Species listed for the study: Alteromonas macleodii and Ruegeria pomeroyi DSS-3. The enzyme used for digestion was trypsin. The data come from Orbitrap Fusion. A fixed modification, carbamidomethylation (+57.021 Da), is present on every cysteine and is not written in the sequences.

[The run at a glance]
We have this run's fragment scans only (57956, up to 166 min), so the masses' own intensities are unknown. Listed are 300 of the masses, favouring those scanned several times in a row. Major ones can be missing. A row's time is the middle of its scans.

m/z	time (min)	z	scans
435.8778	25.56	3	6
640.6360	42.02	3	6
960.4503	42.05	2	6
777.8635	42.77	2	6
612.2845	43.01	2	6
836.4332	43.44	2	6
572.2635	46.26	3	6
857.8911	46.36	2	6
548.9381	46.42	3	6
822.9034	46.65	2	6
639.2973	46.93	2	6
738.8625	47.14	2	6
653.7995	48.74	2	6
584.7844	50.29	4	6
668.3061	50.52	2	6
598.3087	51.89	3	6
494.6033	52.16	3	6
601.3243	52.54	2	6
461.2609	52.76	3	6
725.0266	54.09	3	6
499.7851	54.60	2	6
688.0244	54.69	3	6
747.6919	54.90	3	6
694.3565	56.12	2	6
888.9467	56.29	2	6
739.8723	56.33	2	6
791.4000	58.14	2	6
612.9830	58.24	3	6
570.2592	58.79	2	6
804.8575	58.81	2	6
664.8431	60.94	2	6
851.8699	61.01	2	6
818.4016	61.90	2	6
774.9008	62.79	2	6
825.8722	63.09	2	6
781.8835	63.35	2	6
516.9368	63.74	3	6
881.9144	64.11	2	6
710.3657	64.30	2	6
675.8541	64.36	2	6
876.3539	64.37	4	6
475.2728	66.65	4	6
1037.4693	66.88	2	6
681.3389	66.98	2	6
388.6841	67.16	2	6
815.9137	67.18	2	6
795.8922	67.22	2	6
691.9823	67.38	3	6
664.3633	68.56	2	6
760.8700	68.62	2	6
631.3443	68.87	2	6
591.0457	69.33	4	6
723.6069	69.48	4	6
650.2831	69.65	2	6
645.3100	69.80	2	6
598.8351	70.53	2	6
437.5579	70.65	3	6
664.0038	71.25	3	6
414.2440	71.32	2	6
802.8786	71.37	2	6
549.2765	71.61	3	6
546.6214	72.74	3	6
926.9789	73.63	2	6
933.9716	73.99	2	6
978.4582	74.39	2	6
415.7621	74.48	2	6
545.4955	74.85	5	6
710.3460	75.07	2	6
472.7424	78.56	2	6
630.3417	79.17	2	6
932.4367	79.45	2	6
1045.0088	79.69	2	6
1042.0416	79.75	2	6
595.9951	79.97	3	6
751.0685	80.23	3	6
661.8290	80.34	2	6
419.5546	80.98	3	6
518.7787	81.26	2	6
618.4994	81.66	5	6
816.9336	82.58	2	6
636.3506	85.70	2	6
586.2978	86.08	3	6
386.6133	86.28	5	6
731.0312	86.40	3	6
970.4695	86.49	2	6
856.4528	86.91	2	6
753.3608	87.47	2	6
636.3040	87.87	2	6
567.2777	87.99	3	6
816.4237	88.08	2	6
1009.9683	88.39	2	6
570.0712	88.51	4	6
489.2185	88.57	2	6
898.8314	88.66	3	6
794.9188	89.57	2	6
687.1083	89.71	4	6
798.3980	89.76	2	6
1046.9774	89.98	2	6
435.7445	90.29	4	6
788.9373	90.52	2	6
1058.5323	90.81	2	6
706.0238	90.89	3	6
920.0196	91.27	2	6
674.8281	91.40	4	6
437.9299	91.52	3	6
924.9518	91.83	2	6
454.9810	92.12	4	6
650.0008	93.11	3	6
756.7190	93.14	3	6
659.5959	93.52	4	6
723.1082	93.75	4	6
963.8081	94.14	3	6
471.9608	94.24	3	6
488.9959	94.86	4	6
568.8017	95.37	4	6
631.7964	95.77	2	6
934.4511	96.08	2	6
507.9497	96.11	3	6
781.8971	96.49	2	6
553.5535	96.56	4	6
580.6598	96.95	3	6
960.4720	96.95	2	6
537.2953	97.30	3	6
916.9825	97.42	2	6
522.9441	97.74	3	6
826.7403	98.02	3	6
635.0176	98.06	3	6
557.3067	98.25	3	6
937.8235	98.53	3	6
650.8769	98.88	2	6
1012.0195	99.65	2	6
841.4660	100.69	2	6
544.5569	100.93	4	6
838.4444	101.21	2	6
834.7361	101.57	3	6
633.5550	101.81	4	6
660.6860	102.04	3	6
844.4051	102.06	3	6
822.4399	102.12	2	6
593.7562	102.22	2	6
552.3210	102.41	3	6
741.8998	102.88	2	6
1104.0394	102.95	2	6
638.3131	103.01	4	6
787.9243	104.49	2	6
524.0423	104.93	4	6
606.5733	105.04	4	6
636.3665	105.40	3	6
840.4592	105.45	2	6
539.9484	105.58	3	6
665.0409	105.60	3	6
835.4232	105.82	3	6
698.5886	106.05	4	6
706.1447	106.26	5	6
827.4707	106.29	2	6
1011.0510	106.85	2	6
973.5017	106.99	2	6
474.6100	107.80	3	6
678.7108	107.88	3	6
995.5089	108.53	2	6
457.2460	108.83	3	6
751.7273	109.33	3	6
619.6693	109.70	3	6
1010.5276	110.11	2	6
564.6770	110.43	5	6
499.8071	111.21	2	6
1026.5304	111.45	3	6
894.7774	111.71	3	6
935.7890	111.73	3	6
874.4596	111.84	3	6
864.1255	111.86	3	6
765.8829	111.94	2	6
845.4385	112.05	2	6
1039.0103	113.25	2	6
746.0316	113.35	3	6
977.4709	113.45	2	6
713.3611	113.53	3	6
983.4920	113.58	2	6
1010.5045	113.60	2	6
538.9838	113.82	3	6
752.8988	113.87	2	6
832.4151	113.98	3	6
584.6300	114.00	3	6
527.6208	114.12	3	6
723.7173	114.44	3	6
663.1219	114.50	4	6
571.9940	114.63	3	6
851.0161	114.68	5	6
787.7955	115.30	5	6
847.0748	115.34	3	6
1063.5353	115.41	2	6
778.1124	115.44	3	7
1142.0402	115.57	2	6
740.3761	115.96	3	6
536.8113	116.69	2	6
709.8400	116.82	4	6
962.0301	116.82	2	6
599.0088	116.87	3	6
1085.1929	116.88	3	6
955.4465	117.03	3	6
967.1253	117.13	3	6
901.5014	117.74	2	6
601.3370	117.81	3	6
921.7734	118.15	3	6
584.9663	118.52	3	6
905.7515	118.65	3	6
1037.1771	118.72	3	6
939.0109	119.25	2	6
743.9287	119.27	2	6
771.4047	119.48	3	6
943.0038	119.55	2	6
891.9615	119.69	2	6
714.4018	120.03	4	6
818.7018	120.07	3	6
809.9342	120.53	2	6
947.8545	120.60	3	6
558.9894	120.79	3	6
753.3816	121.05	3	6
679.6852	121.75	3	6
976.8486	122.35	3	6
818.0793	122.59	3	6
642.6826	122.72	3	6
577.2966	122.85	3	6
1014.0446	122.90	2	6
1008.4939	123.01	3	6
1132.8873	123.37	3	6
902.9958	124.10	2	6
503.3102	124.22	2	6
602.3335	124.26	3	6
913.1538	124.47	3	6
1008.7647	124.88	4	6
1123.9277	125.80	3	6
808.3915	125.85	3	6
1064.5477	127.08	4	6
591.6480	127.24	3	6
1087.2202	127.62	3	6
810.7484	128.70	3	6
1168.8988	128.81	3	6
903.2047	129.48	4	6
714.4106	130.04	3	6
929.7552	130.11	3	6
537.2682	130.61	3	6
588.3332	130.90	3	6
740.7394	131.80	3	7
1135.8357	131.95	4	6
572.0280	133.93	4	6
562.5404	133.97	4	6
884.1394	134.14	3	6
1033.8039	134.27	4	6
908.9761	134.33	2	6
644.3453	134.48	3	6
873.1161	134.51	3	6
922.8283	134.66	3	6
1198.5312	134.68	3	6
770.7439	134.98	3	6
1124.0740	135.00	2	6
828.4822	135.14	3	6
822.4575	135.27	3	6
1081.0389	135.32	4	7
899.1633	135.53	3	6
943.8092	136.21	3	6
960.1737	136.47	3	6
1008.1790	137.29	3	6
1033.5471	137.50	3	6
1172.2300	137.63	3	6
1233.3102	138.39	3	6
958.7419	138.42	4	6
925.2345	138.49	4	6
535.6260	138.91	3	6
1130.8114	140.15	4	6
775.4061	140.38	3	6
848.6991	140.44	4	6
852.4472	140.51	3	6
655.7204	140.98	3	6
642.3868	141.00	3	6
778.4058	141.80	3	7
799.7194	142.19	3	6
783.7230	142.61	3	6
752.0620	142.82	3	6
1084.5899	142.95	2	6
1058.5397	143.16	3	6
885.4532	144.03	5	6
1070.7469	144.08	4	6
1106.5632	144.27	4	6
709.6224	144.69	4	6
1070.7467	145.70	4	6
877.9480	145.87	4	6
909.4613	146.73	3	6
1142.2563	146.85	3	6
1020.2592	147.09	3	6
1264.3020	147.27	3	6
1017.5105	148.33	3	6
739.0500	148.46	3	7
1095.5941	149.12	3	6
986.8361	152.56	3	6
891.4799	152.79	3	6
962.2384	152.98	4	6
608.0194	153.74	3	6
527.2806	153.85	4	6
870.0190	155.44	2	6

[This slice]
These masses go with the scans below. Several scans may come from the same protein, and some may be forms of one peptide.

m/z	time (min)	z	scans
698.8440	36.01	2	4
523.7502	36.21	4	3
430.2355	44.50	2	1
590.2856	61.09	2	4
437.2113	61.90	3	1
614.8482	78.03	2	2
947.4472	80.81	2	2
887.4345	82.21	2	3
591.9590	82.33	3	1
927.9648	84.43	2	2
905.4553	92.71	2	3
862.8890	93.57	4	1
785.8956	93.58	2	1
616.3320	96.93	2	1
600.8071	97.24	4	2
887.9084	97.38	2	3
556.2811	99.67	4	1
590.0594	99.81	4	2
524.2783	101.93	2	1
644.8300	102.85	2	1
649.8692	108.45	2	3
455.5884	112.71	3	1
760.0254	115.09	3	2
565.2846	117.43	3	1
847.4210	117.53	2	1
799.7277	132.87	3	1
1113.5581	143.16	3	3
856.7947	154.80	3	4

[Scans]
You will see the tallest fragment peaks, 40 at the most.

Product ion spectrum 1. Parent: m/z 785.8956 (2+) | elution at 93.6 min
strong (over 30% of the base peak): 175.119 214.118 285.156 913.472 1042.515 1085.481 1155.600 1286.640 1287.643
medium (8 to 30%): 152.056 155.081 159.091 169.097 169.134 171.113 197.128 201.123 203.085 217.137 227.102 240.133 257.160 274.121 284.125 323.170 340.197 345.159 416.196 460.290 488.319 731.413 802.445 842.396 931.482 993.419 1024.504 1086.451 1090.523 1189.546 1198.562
Peptide matches: {"WAGPEVEAAGDLVTR": 0.90}
Marked peaks: y1 = 175.119 | y9-H2O = 913.472 | y9 = 931.482 | immonium W = 159.091 | y8 = 802.445 | y4 = 488.319

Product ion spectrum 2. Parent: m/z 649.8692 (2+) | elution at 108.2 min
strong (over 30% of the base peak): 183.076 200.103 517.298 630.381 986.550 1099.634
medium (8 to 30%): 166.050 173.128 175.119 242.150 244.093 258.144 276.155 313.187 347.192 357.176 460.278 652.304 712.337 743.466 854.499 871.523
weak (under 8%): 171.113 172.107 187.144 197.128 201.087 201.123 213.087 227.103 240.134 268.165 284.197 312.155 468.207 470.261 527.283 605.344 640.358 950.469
Peptide matches: {"AQLDQLLGLAEK": 0.99}
Marked peaks: b2 = 200.103 | y5 = 517.298 | b2-NH3 = 183.076 | y10 = 1099.634 | y9 = 986.550 | y6 = 630.381 | internal QLD = 357.176 | y3 = 347.192 | y7 = 743.466 | y2-H2O = 258.144 | y8-NH3 = 854.499 | internal DQ = 244.093 | y8 = 871.523 | internal QL = 242.150 | y4 = 460.278 | y2 = 276.155 | b3 = 313.187 | internal LDQL = 470.261 | internal AE = 201.087 | a2 = 172.107 | internal LG = 171.113 | internal LLG = 284.197 | y11-H2O^2 = 605.344

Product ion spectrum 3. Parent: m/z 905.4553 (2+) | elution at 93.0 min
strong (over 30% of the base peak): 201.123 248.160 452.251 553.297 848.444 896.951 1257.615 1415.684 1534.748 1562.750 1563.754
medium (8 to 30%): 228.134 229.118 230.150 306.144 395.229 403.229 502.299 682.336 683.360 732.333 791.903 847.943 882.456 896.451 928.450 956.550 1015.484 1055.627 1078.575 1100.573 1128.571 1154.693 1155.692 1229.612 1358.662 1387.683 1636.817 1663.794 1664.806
Peptide matches: {"DLSEMRPVSIETGFTK": 0.99}
Marked peaks: y2 = 248.160 | b11 = 1257.615 | y5 = 553.297 | b13 = 1415.684 | a2 = 201.123 | parent-H2O^2+i = 896.951 | b14+i = 1563.754 | y15^2+i = 848.444 | a14 = 1534.748 | b14 = 1562.750 | y4 = 452.251 | y15^2 = 847.943 | y2-H2O = 230.150 | parent-H2O^2 = 896.451 | y3 = 395.229 | y10 = 1078.575 | b10 = 1128.571 | y12^2 = 683.360 | b6 = 732.333 | b2 = 229.118 | a10 = 1100.573 | b9 = 1015.484 | y6 = 682.336 | b12 = 1358.662 | b15+i = 1664.806 | a11 = 1229.612 | b8 = 928.450 | internal TGF = 306.144 | b15 = 1663.794 | y8 = 882.456 | a13 = 1387.683
Apparently also in the isolation window: AAVQEGVVVGGGVALVQAGK, charge 2, m/z 905.01; its peaks: y4 = 403.229 | y5 = 502.299 | y11 = 956.550 | y12 = 1055.627 | y13 = 1154.693

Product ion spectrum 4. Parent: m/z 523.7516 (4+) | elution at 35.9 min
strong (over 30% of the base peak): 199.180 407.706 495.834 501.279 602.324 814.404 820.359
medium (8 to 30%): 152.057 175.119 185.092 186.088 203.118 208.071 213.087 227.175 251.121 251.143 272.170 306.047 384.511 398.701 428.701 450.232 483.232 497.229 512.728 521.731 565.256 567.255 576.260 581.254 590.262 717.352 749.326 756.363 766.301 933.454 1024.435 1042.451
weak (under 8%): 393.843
Peptide matches: {"DAHTDRSTASHVPDTPQTR": 0.90}
Marked peaks: y7 = 814.404 | y5 = 602.324 | y7^2 = 407.706 | y4 = 501.279 | b10 = 1042.451 | y6 = 717.352 | y1 = 175.119 | internal PD = 213.087 | b11-H2O^2 = 581.254 | b10-H2O = 1024.435 | b11^2 = 590.262 | b10-H2O^2 = 512.728 | b10^2 = 521.731 | y7-H2O^2 = 398.701 | y4^2 = 251.143 | internal PD-CO = 185.092 | b11^3 = 393.843

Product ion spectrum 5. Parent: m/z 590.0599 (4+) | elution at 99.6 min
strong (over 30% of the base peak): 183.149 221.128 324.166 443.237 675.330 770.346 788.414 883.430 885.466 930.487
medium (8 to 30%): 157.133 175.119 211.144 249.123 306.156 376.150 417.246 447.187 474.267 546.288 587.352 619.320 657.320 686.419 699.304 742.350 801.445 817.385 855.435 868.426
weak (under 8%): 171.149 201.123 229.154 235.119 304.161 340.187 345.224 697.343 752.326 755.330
Peptide matches: {"VGHPLDPTTEIGPLIGEEHFAK": 0.60}
Marked peaks: y7 = 817.385 | y6-H2O = 742.350 | b6 = 619.320 | y2-NH3 = 201.123

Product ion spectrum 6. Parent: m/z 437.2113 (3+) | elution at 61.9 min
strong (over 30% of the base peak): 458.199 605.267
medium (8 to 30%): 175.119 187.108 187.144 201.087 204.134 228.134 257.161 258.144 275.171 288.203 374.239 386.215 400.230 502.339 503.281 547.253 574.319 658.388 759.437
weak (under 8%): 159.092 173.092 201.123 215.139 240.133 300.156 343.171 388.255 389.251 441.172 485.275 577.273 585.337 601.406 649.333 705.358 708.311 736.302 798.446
Peptide matches: {"RGEDFMAEVQK": 0.99}
Marked peaks: b4 = 458.199 | b5 = 605.267 | y5 = 574.319 | y2 = 275.171 | y2-NH3 = 258.144 | internal AE = 201.087 | y2-H2O = 257.161 | y3 = 374.239 | internal VQ = 228.134 | y4 = 503.281 | b6 = 736.302 | b3 = 343.171 | y6 = 705.358 | internal AE-CO = 173.092 | a6 = 708.311 | internal AEV = 300.156 | b4-NH3 = 441.172 | a5 = 577.273 | y4-H2O = 485.275

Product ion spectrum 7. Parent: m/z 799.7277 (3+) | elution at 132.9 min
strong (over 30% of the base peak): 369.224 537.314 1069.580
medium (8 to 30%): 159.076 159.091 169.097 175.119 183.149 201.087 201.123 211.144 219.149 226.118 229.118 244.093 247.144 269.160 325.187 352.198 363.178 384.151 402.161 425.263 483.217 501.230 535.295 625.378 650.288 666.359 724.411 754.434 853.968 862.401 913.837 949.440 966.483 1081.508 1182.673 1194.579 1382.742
Peptide matches: {"FVDTAQEAVEIIDNWEPAPPR": 0.90}
Marked peaks: y5 = 537.314 | y3 = 369.224 | y1 = 175.119 | immonium W = 159.091 | y9 = 1081.508 | y6 = 666.359 | a2 = 219.149 | internal PA = 169.097 | y3-NH3 = 352.198 | internal EA = 201.087 | internal VE-CO = 201.123 | y10 = 1194.579 | b2 = 247.144 | internal VE = 229.118 | y5^2 = 269.160 | y8 = 966.483 | b8 = 862.401

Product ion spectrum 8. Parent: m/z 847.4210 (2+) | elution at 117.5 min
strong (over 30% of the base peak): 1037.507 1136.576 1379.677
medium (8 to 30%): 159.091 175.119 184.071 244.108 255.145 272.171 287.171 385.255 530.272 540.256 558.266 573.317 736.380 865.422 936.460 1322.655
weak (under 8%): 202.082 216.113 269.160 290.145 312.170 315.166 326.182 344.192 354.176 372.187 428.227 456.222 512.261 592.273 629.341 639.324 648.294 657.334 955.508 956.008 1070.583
Peptide matches: {"GSGLGWVTAEYGMLPR": 0.99}
Marked peaks: y9 = 1037.507 | y10 = 1136.576 | y12 = 1379.677 | y8 = 936.460 | y6 = 736.380 | y11 = 1322.655 | y2 = 272.171 | y7 = 865.422 | b6-H2O = 540.256 | a4 = 287.171 | y5 = 573.317 | internal GW = 244.108 | immonium W = 159.091 | a6 = 530.272 | b3-H2O = 184.071 | b6 = 558.266 | y1 = 175.119 | y2-NH3 = 255.145 | y3 = 385.255 | a5 = 344.192 | b3 = 202.082 | b7-H2O = 639.324 | b5-H2O = 354.176 | b7 = 657.334 | b4 = 315.166 | a7 = 629.341 | b5 = 372.187 | internal GW-CO = 216.113

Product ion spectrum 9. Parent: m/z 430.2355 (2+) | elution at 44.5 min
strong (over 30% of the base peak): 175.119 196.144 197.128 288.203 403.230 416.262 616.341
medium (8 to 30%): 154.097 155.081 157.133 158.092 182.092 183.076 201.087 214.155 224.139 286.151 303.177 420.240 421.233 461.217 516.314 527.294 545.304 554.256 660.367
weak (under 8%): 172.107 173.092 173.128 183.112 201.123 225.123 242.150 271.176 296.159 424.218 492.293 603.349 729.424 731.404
Peptide matches: {"QAGSIDLR": 0.99}
Marked peaks: y2 = 288.203 | y1 = 175.119 | y3 = 403.230 | y6 = 660.367 | b6-H2O = 554.256 | parent-H2O^2 = 421.233 | b2-NH3 = 183.076 | b2-H2O = 182.092 | y4 = 516.314 | y1-NH3 = 158.092 | internal SI = 201.123 | y7 = 731.404 | a2 = 172.107 | internal SI-CO = 173.128 | y2-NH3 = 271.176 | y5 = 603.349 | internal SI-H2O = 183.112
Apparently also in the isolation window: QLAELQR, charge 2, m/z 429.25; its peaks: b2 = 242.150 | y2 = 303.177 | y3 = 416.262 | y4 = 545.304 | y5 = 616.341 | y6 = 729.424

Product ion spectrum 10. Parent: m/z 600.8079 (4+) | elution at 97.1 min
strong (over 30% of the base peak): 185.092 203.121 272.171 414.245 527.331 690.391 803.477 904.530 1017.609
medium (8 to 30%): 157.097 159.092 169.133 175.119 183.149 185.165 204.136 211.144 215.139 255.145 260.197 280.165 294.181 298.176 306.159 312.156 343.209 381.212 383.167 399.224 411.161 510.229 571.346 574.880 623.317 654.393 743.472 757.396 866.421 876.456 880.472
Peptide matches: {"MGDTHVLCTATIEDRVPPFIK": 0.50, "SHDAVLESGGLHIIGTERHESR": 0.05}
The fragments do not clearly separate these candidates.
Marked peaks (top candidate): y2 = 260.197 | y15^2 = 880.472 | y3^2 = 204.136

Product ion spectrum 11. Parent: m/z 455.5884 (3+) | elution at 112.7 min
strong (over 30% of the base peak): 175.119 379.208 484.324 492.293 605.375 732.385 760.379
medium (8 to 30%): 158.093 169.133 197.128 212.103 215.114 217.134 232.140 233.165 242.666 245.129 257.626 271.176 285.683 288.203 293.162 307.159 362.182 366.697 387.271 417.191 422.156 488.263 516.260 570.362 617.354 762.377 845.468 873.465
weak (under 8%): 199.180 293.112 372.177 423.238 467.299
Peptide matches: {"MERVPFLLFGR": 0.99}
Marked peaks: y3 = 379.208 | y4 = 492.293 | b6 = 760.379 | y1 = 175.119 | a6 = 732.385 | y5 = 605.375 | b3 = 417.191 | b4 = 516.260 | b7 = 873.465 | y2 = 232.140 | a7 = 845.468 | internal VP = 197.128 | y1-NH3 = 158.093 | b5^2 = 307.159 | internal VP-CO = 169.133 | y2-NH3 = 215.114 | y3-NH3 = 362.182 | y10^2 = 617.354 | a4 = 488.263 | internal PF-CO = 217.134 | internal PF = 245.129 | b6-NH3^2 = 372.177

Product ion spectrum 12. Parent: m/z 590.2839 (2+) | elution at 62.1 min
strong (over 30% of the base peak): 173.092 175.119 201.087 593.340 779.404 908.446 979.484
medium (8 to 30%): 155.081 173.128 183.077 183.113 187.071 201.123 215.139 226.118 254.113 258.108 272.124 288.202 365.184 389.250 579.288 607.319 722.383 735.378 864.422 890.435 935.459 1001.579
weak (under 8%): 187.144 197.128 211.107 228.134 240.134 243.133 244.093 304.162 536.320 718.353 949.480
Peptide matches: {"EAAEGEGFTIR": 0.99}
Marked peaks: y7 = 779.404 | b2 = 201.087 | y5 = 593.340 | a2 = 173.092 | y8 = 908.446 | y9 = 979.484 | y1 = 175.119 | internal TI = 215.139 | y6 = 722.383 | y3 = 389.250 | b2-H2O = 183.077 | internal AEG = 258.108 | y8-H2O = 890.435 | b3-H2O = 254.113 | internal EG = 187.071 | b3 = 272.124 | y2 = 288.202 | y4 = 536.320 | internal TI-H2O = 197.128 | internal GEG = 244.093 | internal TI-CO = 187.144

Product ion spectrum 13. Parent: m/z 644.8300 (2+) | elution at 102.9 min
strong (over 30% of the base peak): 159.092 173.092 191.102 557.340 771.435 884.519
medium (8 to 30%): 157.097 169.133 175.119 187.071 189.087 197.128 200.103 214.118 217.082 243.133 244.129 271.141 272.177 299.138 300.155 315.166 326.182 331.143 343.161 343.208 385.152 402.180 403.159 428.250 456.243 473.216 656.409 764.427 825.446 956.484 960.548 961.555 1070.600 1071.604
Peptide matches: {"GVGELVAAQMAATA": 0.99}
Marked peaks: y2 = 191.102 | y2-H2O = 173.092 | internal GEL = 300.155 | b3 = 214.118 | y3-H2O = 244.129 | internal AAQ = 271.141 | y4-H2O = 315.166 | b2 = 157.097 | b9 = 825.446 | b4 = 343.161 | internal AAQM = 402.180 | b5 = 456.243 | a5 = 428.250 | internal AQM = 331.143 | b10 = 956.484
Apparently also in the isolation window: SEWLDVTLPAR, charge 2, m/z 643.84; its peaks: y1 = 175.119 | b2 = 217.082 | y3 = 343.208 | b3 = 403.159 | y5 = 557.340 | y6 = 656.409 | y7 = 771.435 | y8 = 884.519 | y9 = 1070.600

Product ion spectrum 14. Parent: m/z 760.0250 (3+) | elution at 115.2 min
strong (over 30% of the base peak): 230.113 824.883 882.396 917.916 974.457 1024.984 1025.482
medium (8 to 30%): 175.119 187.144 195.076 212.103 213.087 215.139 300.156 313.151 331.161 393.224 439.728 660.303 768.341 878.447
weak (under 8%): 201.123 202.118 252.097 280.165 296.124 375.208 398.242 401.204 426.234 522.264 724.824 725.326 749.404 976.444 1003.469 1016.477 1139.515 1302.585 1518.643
Peptide matches: {"TQTLADLSEYYDEAREFAR": 0.99}
Marked peaks: y17^2+i = 1025.482 | y17^2 = 1024.984 | b2 = 230.113 | y15^2 = 917.916 | y13^2 = 824.883 | y16^2 = 974.457 | y14^2 = 882.396 | y12^2 = 768.341 | b3-H2O = 313.151 | b3 = 331.161 | y1 = 175.119 | y7^2 = 439.728 | internal TL-CO = 187.144 | y7 = 878.447 | y10^2 = 660.303 | b2-NH3 = 213.087 | internal TL = 215.139 | b2-H2O = 212.103 | y3 = 393.224 | internal LAD = 300.156 | y9-NH3 = 1139.515 | y8-NH3 = 976.444 | y17-NH3^2 = 1016.477 | y10-NH3 = 1302.585 | y11^2+i = 725.326 | a2 = 202.118 | y11^2 = 724.824 | internal LS = 201.123 | b4-H2O = 426.234 | y12-NH3 = 1518.643 | y6^2 = 375.208 | internal TLAD = 401.204 | y6 = 749.404 | y4 = 522.264

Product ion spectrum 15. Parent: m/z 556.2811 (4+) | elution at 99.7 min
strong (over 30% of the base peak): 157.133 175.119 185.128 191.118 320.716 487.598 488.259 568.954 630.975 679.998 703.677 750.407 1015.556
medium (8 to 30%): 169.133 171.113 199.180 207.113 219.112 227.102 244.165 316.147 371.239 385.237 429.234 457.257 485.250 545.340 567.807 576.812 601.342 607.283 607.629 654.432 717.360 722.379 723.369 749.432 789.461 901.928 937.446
Peptide matches: {"LAFADEDFLCRDELRPVR": 0.99}
Marked peaks: y16^3 = 679.998 | y5^2 = 320.716 | a2 = 157.133 | y15^3 = 630.975 | y17^3 = 703.677 | internal AF-CO = 191.118 | y13^3 = 568.954 | b2 = 185.128 | y1 = 175.119 | y11^3 = 487.598 | y6^2 = 385.237 | internal AF = 219.112 | y15-NH3^2 = 937.446 | y14-NH3^2 = 901.928 | y3 = 371.239 | y11-NH3^2 = 722.379

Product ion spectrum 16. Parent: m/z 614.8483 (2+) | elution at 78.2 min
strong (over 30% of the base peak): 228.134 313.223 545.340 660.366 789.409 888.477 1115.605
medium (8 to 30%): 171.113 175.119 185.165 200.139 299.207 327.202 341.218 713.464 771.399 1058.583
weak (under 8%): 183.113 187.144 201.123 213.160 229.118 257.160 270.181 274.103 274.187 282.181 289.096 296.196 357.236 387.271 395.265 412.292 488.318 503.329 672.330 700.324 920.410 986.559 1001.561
Peptide matches: {"IGGLVEDGTLVR": 0.99}
Marked peaks: y7 = 789.409 | b3 = 228.134 | y8 = 888.477 | y5 = 545.340 | a4 = 313.223 | y11 = 1115.605 | y6 = 660.366 | b2 = 171.113 | y1 = 175.119 | internal GGLV = 327.202 | y10 = 1058.583 | b4 = 341.218 | a3 = 200.139 | y7-H2O = 771.399 | internal LV-CO = 185.165 | y9 = 1001.561 | y2 = 274.187 | internal LV = 213.160 | internal VE-CO = 201.123 | y3 = 387.271 | internal VE = 229.118 | internal DGT = 274.103 | y2-NH3 = 257.160 | y4 = 488.318 | internal GLV = 270.181

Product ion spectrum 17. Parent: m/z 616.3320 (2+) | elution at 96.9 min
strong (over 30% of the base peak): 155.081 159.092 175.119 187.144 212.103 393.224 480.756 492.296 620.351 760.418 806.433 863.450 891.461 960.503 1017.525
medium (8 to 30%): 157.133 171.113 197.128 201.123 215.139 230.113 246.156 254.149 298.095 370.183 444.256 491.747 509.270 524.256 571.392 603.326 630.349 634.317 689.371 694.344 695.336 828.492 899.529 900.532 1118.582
Peptide matches: {"LTGPGWQVFAR": 0.99}
Marked peaks: y5 = 620.351 | y9 = 1017.525 | y7 = 863.450 | y8^2 = 480.756 | y1 = 175.119 | immonium W = 159.092 | y4 = 492.296 | internal GPG = 212.103 | y6 = 806.433 | a2 = 187.144 | y3 = 393.224 | internal GP = 155.081 | y8 = 960.503 | b2 = 215.139 | b3-H2O = 254.149 | y9^2 = 509.270 | b2-H2O = 197.128 | y10 = 1118.582 | y2 = 246.156 | y5-NH3 = 603.326

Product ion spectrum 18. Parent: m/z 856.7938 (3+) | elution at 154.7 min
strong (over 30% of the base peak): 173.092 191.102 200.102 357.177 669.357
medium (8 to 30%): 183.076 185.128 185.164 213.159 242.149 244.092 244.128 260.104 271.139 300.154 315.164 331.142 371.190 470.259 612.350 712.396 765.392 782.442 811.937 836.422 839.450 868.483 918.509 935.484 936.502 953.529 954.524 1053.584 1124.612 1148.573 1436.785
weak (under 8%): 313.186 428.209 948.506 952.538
Peptide matches: {"AQLDQLLGLAEKGVGELVAAQMAATA": 0.90}
Marked peaks: b2 = 200.102 | y2 = 191.102 | y2-H2O = 173.092 | internal QLD = 357.177 | b6 = 669.357 | b16^2 = 811.937 | y3-H2O = 244.128 | b2-NH3 = 183.076 | internal AAQ = 271.139 | internal LDQL = 470.259 | b17^2 = 868.483 | y4-H2O = 315.164 | internal LV-CO = 185.164 | internal GEL = 300.154 | b19^2 = 953.529 | internal DQ = 244.092 | internal AQM = 331.142 | internal QL = 242.149 | internal LV = 213.159 | b14 = 1436.785 | b7 = 782.442 | internal LA = 185.128 | internal GLAE = 371.190 | b8 = 839.450 | internal QM = 260.104 | b9 = 952.538 | b3 = 313.186 | b4 = 428.209

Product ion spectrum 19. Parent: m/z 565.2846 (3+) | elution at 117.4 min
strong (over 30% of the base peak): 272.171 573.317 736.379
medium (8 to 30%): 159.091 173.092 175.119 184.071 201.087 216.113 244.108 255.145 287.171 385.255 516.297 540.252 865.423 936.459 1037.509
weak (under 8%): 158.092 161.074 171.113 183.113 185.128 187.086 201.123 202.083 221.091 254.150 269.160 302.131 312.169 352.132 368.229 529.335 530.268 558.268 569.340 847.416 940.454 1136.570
Same neutral mass as scan 8, in a different charge state and at about the same time. Recurring here: scan 8's y2, y3, y5, y6, y7, y8, y9 and y10.
Peptide matches: {"GSGLGWVTAEYGMLPR": 0.99}
Marked peaks: y5 = 573.317 | y6 = 736.379 | y2 = 272.171 | y2-NH3 = 255.145 | y3 = 385.255 | y1 = 175.119 | y4 = 516.297 | internal GW = 244.108 | y9 = 1037.509 | y7 = 865.423 | y8 = 936.459 | immonium W = 159.091 | internal TA = 173.092 | b3-H2O = 184.071 | b6-H2O = 540.252 | internal AE = 201.087 | internal GW-CO = 216.113 | y7-H2O = 847.416 | internal VT = 201.123 | internal VT-H2O = 183.113 | internal GL = 171.113 | a6 = 530.268 | y1-NH3 = 158.092 | b6 = 558.268 | y3-NH3 = 368.229 | y10 = 1136.570 | b10-H2O = 940.454 | internal YGM = 352.132 | b3 = 202.083 | internal YG = 221.091

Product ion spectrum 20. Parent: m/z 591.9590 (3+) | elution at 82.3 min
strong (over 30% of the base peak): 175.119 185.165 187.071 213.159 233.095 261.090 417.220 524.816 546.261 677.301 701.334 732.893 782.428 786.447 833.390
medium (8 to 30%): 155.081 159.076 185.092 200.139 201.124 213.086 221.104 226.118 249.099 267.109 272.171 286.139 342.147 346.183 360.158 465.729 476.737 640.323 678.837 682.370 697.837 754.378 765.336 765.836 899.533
Peptide matches: {"EMVIVTGGGPGVMEAGNR": 0.99}
Marked peaks: y6 = 677.301 | y1 = 175.119 | y4 = 417.220 | y5 = 546.261 | b2 = 261.090 | a2 = 233.095 | y8 = 833.390 | b3 = 360.158 | y3 = 346.183 | b3-H2O = 342.147 | y9^2 = 465.729

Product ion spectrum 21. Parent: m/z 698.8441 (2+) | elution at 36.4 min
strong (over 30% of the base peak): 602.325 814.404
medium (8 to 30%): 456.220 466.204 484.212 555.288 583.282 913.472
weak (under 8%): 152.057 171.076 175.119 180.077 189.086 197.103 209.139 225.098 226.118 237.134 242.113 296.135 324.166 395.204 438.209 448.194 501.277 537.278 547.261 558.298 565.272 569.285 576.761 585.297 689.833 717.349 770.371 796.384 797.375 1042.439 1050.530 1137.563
Compared with scan 4, this peptide measures about 695.30 Da lighter. The peaks in common include that scan's y1, y4, y5, y6 and y7.
Peptide matches: {"STASHVPDTPQTR": 0.99}
Marked peaks: y7 = 814.404 | y5 = 602.325 | b6 = 583.282 | b5 = 484.212 | y8 = 913.472 | b5-H2O = 466.204 | a5 = 456.220 | a6 = 555.288 | internal SH = 225.098 | internal HV = 237.134 | b6-H2O = 565.272 | y4 = 501.277 | internal HV-CO = 209.139 | internal SHV = 324.166 | y9 = 1050.530 | internal ASH = 296.135 | y1 = 175.119 | b3-H2O = 242.113 | y7-NH3 = 797.375 | b2-H2O = 171.076 | y6 = 717.349 | internal ASHV = 395.204 | y10^2 = 569.285 | y5-NH3 = 585.297 | b2 = 189.086 | y10 = 1137.563 | internal SH-CO = 197.103 | parent-H2O^2 = 689.833 | internal PQ = 226.118

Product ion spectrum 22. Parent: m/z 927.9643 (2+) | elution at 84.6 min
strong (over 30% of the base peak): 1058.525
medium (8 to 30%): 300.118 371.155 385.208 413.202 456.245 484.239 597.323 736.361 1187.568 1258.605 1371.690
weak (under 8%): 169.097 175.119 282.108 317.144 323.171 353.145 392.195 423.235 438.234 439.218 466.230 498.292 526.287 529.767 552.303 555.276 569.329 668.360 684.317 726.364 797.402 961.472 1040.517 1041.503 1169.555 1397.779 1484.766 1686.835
Peptide matches: {"APSDIIAEPPQPSETFR": 0.99}
Marked peaks: y9 = 1058.525 | y11 = 1258.605 | internal PSD = 300.118 | y12 = 1371.690 | b4 = 371.155 | a5 = 456.245 | b5 = 484.239 | internal PSDI = 413.202 | y10 = 1187.568 | y6 = 736.361 | b6 = 597.323 | y9^2 = 529.767 | y8 = 961.472 | internal PSDII = 526.287 | a6 = 569.329 | b8 = 797.402 | y9-NH3 = 1041.503 | b2 = 169.097 | b7 = 668.360 | y3 = 423.235 | b5-H2O = 466.230 | y1 = 175.119 | y10-H2O = 1169.555 | internal PSD-H2O = 282.108 | y15 = 1686.835 | y13 = 1484.766 | b4-H2O = 353.145 | internal PPQ = 323.171 | y9-H2O = 1040.517

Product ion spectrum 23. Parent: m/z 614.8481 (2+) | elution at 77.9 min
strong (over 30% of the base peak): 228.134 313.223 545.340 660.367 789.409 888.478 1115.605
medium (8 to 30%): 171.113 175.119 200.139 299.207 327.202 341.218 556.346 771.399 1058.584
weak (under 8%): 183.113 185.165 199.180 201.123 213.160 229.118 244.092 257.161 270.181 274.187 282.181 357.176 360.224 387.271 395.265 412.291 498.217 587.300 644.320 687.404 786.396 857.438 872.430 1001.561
Same precursor as scan 16 and at about the same time. Recurring here: that scan's y3, y5, y6, y7, y8, y9, y10 and y11.
Peptide matches: {"IGGLVEDGTLVR": 0.99}
Marked peaks: y7 = 789.409 | b3 = 228.134 | y8 = 888.478 | y5 = 545.340 | y11 = 1115.605 | a4 = 313.223 | y6 = 660.367 | b2 = 171.113 | y1 = 175.119 | internal GGLV = 327.202 | y10 = 1058.584 | b4 = 341.218 | a3 = 200.139 | y7-H2O = 771.399 | internal LV-CO = 185.165 | y9 = 1001.561 | internal LV = 213.160 | y3 = 387.271 | y2 = 274.187 | internal VE = 229.118 | internal VE-CO = 201.123 | y2-NH3 = 257.161 | internal GLV = 270.181
Apparently also in the isolation window: AKGAQMVDALADDPVAAAK, charge 3, m/z 614.65; its peaks: y4 = 360.224 | y6 = 556.346 | b6 = 587.300 | y8 = 786.396 | y9 = 857.438 | b9 = 872.430

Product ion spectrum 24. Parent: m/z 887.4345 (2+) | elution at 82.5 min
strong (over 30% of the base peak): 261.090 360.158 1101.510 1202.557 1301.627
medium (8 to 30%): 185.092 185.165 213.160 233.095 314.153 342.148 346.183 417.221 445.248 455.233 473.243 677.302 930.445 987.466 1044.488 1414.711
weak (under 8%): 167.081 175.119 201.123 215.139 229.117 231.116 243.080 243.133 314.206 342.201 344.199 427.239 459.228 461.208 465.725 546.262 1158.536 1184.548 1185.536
The same neutral mass as scan 20, in a different charge state and at about the same time. Shared peaks include that scan's b2, b3, y1, y3, y4, y5, y6 and y9^2.
Peptide matches: {"EMVIVTGGGPGVMEAGNR": 0.99}
Marked peaks: y13 = 1202.557 | b3 = 360.158 | b2 = 261.090 | y12 = 1101.510 | y14 = 1301.627 | y9 = 930.445 | b3-H2O = 342.148 | y11 = 1044.488 | a2 = 233.095 | b4 = 473.243 | y4 = 417.221 | y10 = 987.466 | y6 = 677.302 | y15 = 1414.711 | internal VI = 213.160 | internal VI-CO = 185.165 | b4-H2O = 455.233 | y3 = 346.183 | a4 = 445.248 | y1 = 175.119 | y5 = 546.262 | b2-H2O = 243.080 | internal MVI = 344.199 | internal VT = 201.123 | y13-NH3 = 1185.536 | internal MV = 231.116 | internal IVT = 314.206 | y13-H2O = 1184.548 | y9^2 = 465.725

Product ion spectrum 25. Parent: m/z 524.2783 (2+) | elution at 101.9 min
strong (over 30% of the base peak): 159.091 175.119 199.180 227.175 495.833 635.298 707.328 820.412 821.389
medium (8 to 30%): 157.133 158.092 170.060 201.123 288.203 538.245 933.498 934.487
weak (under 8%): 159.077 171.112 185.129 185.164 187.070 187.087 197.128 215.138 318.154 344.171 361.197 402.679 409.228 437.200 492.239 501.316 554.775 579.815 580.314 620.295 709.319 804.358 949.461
Peptide matches: {"IIWPTMMR": 0.99}
Marked peaks: a2 = 199.180 | y5 = 635.298 | immonium W = 159.091 | y1 = 175.119 | b2 = 227.175 | y4 = 538.245 | y1-NH3 = 158.092 | y6-NH3 = 804.358 | y5^2 = 318.154 | y6-NH3^2 = 402.679 | y3 = 437.200
Apparently also in the isolation window: ILLSQMWR, charge 2, m/z 523.79; its peaks: y2 = 361.197 | y3 = 492.239 | y4 = 620.295 | y5 = 707.328 | y6 = 820.412 | y7 = 933.498

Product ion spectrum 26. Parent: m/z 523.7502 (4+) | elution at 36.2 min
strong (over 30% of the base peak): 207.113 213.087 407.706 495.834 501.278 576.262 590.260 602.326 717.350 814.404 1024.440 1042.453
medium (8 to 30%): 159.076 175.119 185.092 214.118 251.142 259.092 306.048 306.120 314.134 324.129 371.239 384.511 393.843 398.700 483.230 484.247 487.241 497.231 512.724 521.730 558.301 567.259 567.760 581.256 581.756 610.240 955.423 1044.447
Same precursor as scan 4 and at about the same time. The peaks in common include that scan's b11^3, y1, y4, y4^2, y5, y6, y7 and y7^2.
Peptide matches: {"DAHTDRSTASHVPDTPQTR": 0.99}
Marked peaks: y5 = 602.326 | y7 = 814.404 | y4 = 501.278 | y7^2 = 407.706 | b10 = 1042.453 | y6 = 717.350 | internal PD = 213.087 | b10-H2O = 1024.440 | b11^2 = 590.260 | b10^2 = 521.730 | y1 = 175.119 | b11-H2O^2+i = 581.756 | b11-H2O^2 = 581.256 | y7-H2O^2 = 398.700 | internal PDT = 314.134 | b3 = 324.129 | b10-H2O^2 = 512.724 | internal PD-CO = 185.092 | b9 = 955.423 | a2 = 159.076 | b11^3 = 393.843 | y4-NH3 = 484.247 | y4^2 = 251.142 | b3-H2O = 306.120

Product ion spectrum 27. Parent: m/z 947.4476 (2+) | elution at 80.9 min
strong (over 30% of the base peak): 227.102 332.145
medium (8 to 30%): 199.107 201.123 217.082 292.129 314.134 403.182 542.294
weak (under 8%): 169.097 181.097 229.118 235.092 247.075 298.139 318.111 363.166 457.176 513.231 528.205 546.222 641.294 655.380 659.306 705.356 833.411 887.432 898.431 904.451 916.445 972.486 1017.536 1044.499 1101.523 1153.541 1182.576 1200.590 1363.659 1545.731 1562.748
Peptide matches: {"EVMDALKEQGVYQAPES": 0.99}
Marked peaks: y3 = 332.145 | internal PE = 227.102 | internal PE-CO = 199.107 | y4 = 403.182 | internal YQ = 292.129 | y2-H2O = 217.082 | y3-H2O = 314.134 | a2 = 201.123 | b2 = 229.118 | b5 = 546.222 | internal APE = 298.139 | b11 = 1200.590 | y2 = 235.092 | internal AP = 169.097 | b14 = 1562.748 | b4-H2O = 457.176 | b6 = 659.306 | internal MDA = 318.111 | internal YQA = 363.166 | b8 = 916.445 | b8-H2O = 898.431 | b9 = 1044.499 | internal MD = 247.075 | b14-NH3 = 1545.731 | b11-H2O = 1182.576 | y5-H2O = 513.231 | b6-H2O = 641.294 | b10 = 1101.523 | b12 = 1363.659

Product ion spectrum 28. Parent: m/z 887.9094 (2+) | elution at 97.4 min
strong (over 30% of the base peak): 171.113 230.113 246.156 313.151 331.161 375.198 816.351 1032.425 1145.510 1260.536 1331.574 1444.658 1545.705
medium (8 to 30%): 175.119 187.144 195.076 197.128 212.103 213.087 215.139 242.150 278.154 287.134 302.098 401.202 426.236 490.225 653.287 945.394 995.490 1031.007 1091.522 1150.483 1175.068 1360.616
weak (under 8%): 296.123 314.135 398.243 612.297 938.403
Against scan 14, the neutral mass is about 503.25 Da lighter. Recurring here: scan 14's b2, b3 and y1. Moved by the same mass: that scan's y6 to 246.156 (y2 here), y7 to 375.198 (y3 here).
Peptide matches: {"TQTLADLSEYYDEAR": 0.99}
Marked peaks: b2 = 230.113 | y11 = 1331.574 | y8 = 1032.425 | y10 = 1260.536 | y13 = 1545.705 | b3-H2O = 313.151 | y9 = 1145.510 | b3 = 331.161 | y12 = 1444.658 | y3 = 375.198 | y2 = 246.156 | y6 = 816.351 | y7 = 945.394 | y1 = 175.119 | internal TL = 215.139 | b4-H2O = 426.236 | b2-H2O = 212.103 | y5 = 653.287 | internal TL-CO = 187.144 | b2-NH3 = 213.087 | internal TLAD = 401.202 | y4 = 490.225 | internal TL-H2O = 197.128 | b6-H2O = 612.297 | b3-NH3 = 314.135

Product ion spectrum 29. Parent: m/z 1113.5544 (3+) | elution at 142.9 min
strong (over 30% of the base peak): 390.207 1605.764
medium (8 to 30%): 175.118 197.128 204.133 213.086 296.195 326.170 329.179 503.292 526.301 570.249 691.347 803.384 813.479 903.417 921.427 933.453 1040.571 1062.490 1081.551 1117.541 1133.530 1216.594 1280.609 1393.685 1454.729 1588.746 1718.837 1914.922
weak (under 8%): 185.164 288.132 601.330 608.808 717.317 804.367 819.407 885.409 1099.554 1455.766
Peptide matches: {"FSVTDGGASVPVVFTGVLPDLFAENQGMIGTGR": 0.90}
Marked peaks: y15 = 1605.764 | y4 = 390.207 | y11 = 1133.530 | y12 = 1280.609 | b10-H2O = 903.417 | internal LPD = 326.170 | y9 = 933.453 | internal PD = 213.086 | y7 = 691.347 | y10 = 1062.490 | y16 = 1718.837 | y1 = 175.118 | y5 = 503.292 | internal VP = 197.128 | b12 = 1117.541 | y13 = 1393.685 | y15-NH3 = 1588.746 | y15^2 = 803.384 | internal VPV = 296.195 | b10 = 921.427 | internal IGTG = 329.179 | y8 = 819.407 | internal PVVFTG = 601.330 | b8-H2O = 717.317

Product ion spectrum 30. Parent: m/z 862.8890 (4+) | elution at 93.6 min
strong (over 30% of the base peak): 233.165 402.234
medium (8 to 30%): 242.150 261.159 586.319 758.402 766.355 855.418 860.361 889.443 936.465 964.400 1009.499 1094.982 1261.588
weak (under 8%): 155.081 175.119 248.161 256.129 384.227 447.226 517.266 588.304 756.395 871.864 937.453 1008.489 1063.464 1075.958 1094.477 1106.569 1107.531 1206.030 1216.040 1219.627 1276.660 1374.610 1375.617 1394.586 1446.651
Peptide matches: {"FLADCQLEDGREVTAHCANPGSMMGLADPGTK": 0.90}
Marked peaks: y4 = 402.234 | a2 = 233.165 | b2 = 261.159 | y8 = 758.402 | y13 = 1261.588 | internal QL = 242.150 | b19^2+i = 1094.982 | y9 = 889.443 | y6 = 588.304 | y4-H2O = 384.227 | internal PGT = 256.129 | y30^3 = 1063.464 | y14 = 1375.617 | y11 = 1107.531 | b22-H2O^2 = 1206.030 | b19^2 = 1094.477 | y2 = 248.161 | y15 = 1446.651 | internal PG = 155.081 | y5 = 517.266 | b4 = 447.226

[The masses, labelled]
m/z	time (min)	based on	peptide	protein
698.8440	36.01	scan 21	STASHVPDTPQTR	AMP nucleosidase (Q5LN70)
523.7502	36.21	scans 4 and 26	DAHTDRSTASHVPDTPQTR	AMP nucleosidase (Q5LN70)
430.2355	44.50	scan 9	QAGSIDLR	murD
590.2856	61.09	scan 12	EAAEGEGFTIR	murD
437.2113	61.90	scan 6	RGEDFMAEVQK	murD
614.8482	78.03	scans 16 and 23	IGGLVEDGTLVR	ccmE1
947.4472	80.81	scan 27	EVMDALKEQGVYQAPES	ccmE1
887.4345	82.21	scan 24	EMVIVTGGGPGVMEAGNR	AMP nucleosidase (Q5LN70)
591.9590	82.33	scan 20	EMVIVTGGGPGVMEAGNR	AMP nucleosidase (Q5LN70)
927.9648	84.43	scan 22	APSDIIAEPPQPSETFR	ccmE1
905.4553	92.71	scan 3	DLSEMRPVSIETGFTK	rph
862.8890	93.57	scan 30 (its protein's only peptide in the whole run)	FLADCQLEDGREVTAHCANPGSMMGLADPGTK	sfsA (rests on one peptide)
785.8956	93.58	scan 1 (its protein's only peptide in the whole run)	WAGPEVEAAGDLVTR	anmK (rests on one peptide)
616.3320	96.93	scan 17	LTGPGWQVFAR	murD
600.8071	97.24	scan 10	MGDTHVLCTATIEDRVPPFIK (uncertain)	rph, if the peptide is right
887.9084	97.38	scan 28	TQTLADLSEYYDEAR	AMP nucleosidase (Q5LN70)
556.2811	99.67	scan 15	LAFADEDFLCRDELRPVR	AMP nucleosidase (Q5LN70)
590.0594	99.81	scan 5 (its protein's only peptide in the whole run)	VGHPLDPTTEIGPLIGEEHFAK (uncertain)	hpcC, if the peptide is right (rests on one peptide)
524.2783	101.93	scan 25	IIWPTMMR	His/Glu/Gln/Arg/opine family ABC transporter, permease protein (Q5LTV8)
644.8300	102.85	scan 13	GVGELVAAQMAATA	rph
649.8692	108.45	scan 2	AQLDQLLGLAEK	rph
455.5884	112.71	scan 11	MERVPFLLFGR	AMP nucleosidase (Q5LN70)
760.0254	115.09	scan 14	TQTLADLSEYYDEAREFAR	AMP nucleosidase (Q5LN70)
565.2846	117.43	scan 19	GSGLGWVTAEYGMLPR	rph
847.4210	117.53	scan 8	GSGLGWVTAEYGMLPR	rph
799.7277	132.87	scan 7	FVDTAQEAVEIIDNWEPAPPR	AMP nucleosidase (Q5LN70)
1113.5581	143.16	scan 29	FSVTDGGASVPVVFTGVLPDLFAENQGMIGTGR	ccmE1
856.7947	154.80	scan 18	AQLDQLLGLAEKGVGELVAAQMAATA	rph

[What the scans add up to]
- Scans 2, 3, 8, 13, 18 and 19: 5 peptides of Ribonuclease PH (rph, Q5LWF6). These scans cover residues 7-22, 53-68 and 212-237 of its 237 residues. Scan 10 may belong here too.
- Scans 4, 7, 11, 14, 15, 20, 21, 24, 26 and 28: 8 peptides of AMP nucleosidase (SPO3342, Q5LN70). These scans cover residues 22-40, 46-63, 103-121, 134-151, 227-237 and 265-285 of its 291 residues.
- Scans 6, 9, 12 and 17: 4 peptides of UDP-N-acetylmuramoylalanine--D-glutamate ligase (murD, Q5LU71). These scans cover residues 46-56, 260-270, 282-289 and 452-462 of its 466 residues.
- Scans 16, 22, 23, 27 and 29: 4 peptides of Cytochrome c-type biogenesis protein CcmE 1 (ccmE1, Q5LS91). These scans cover residues 40-68, 76-108 and 131-147 of its 147 residues.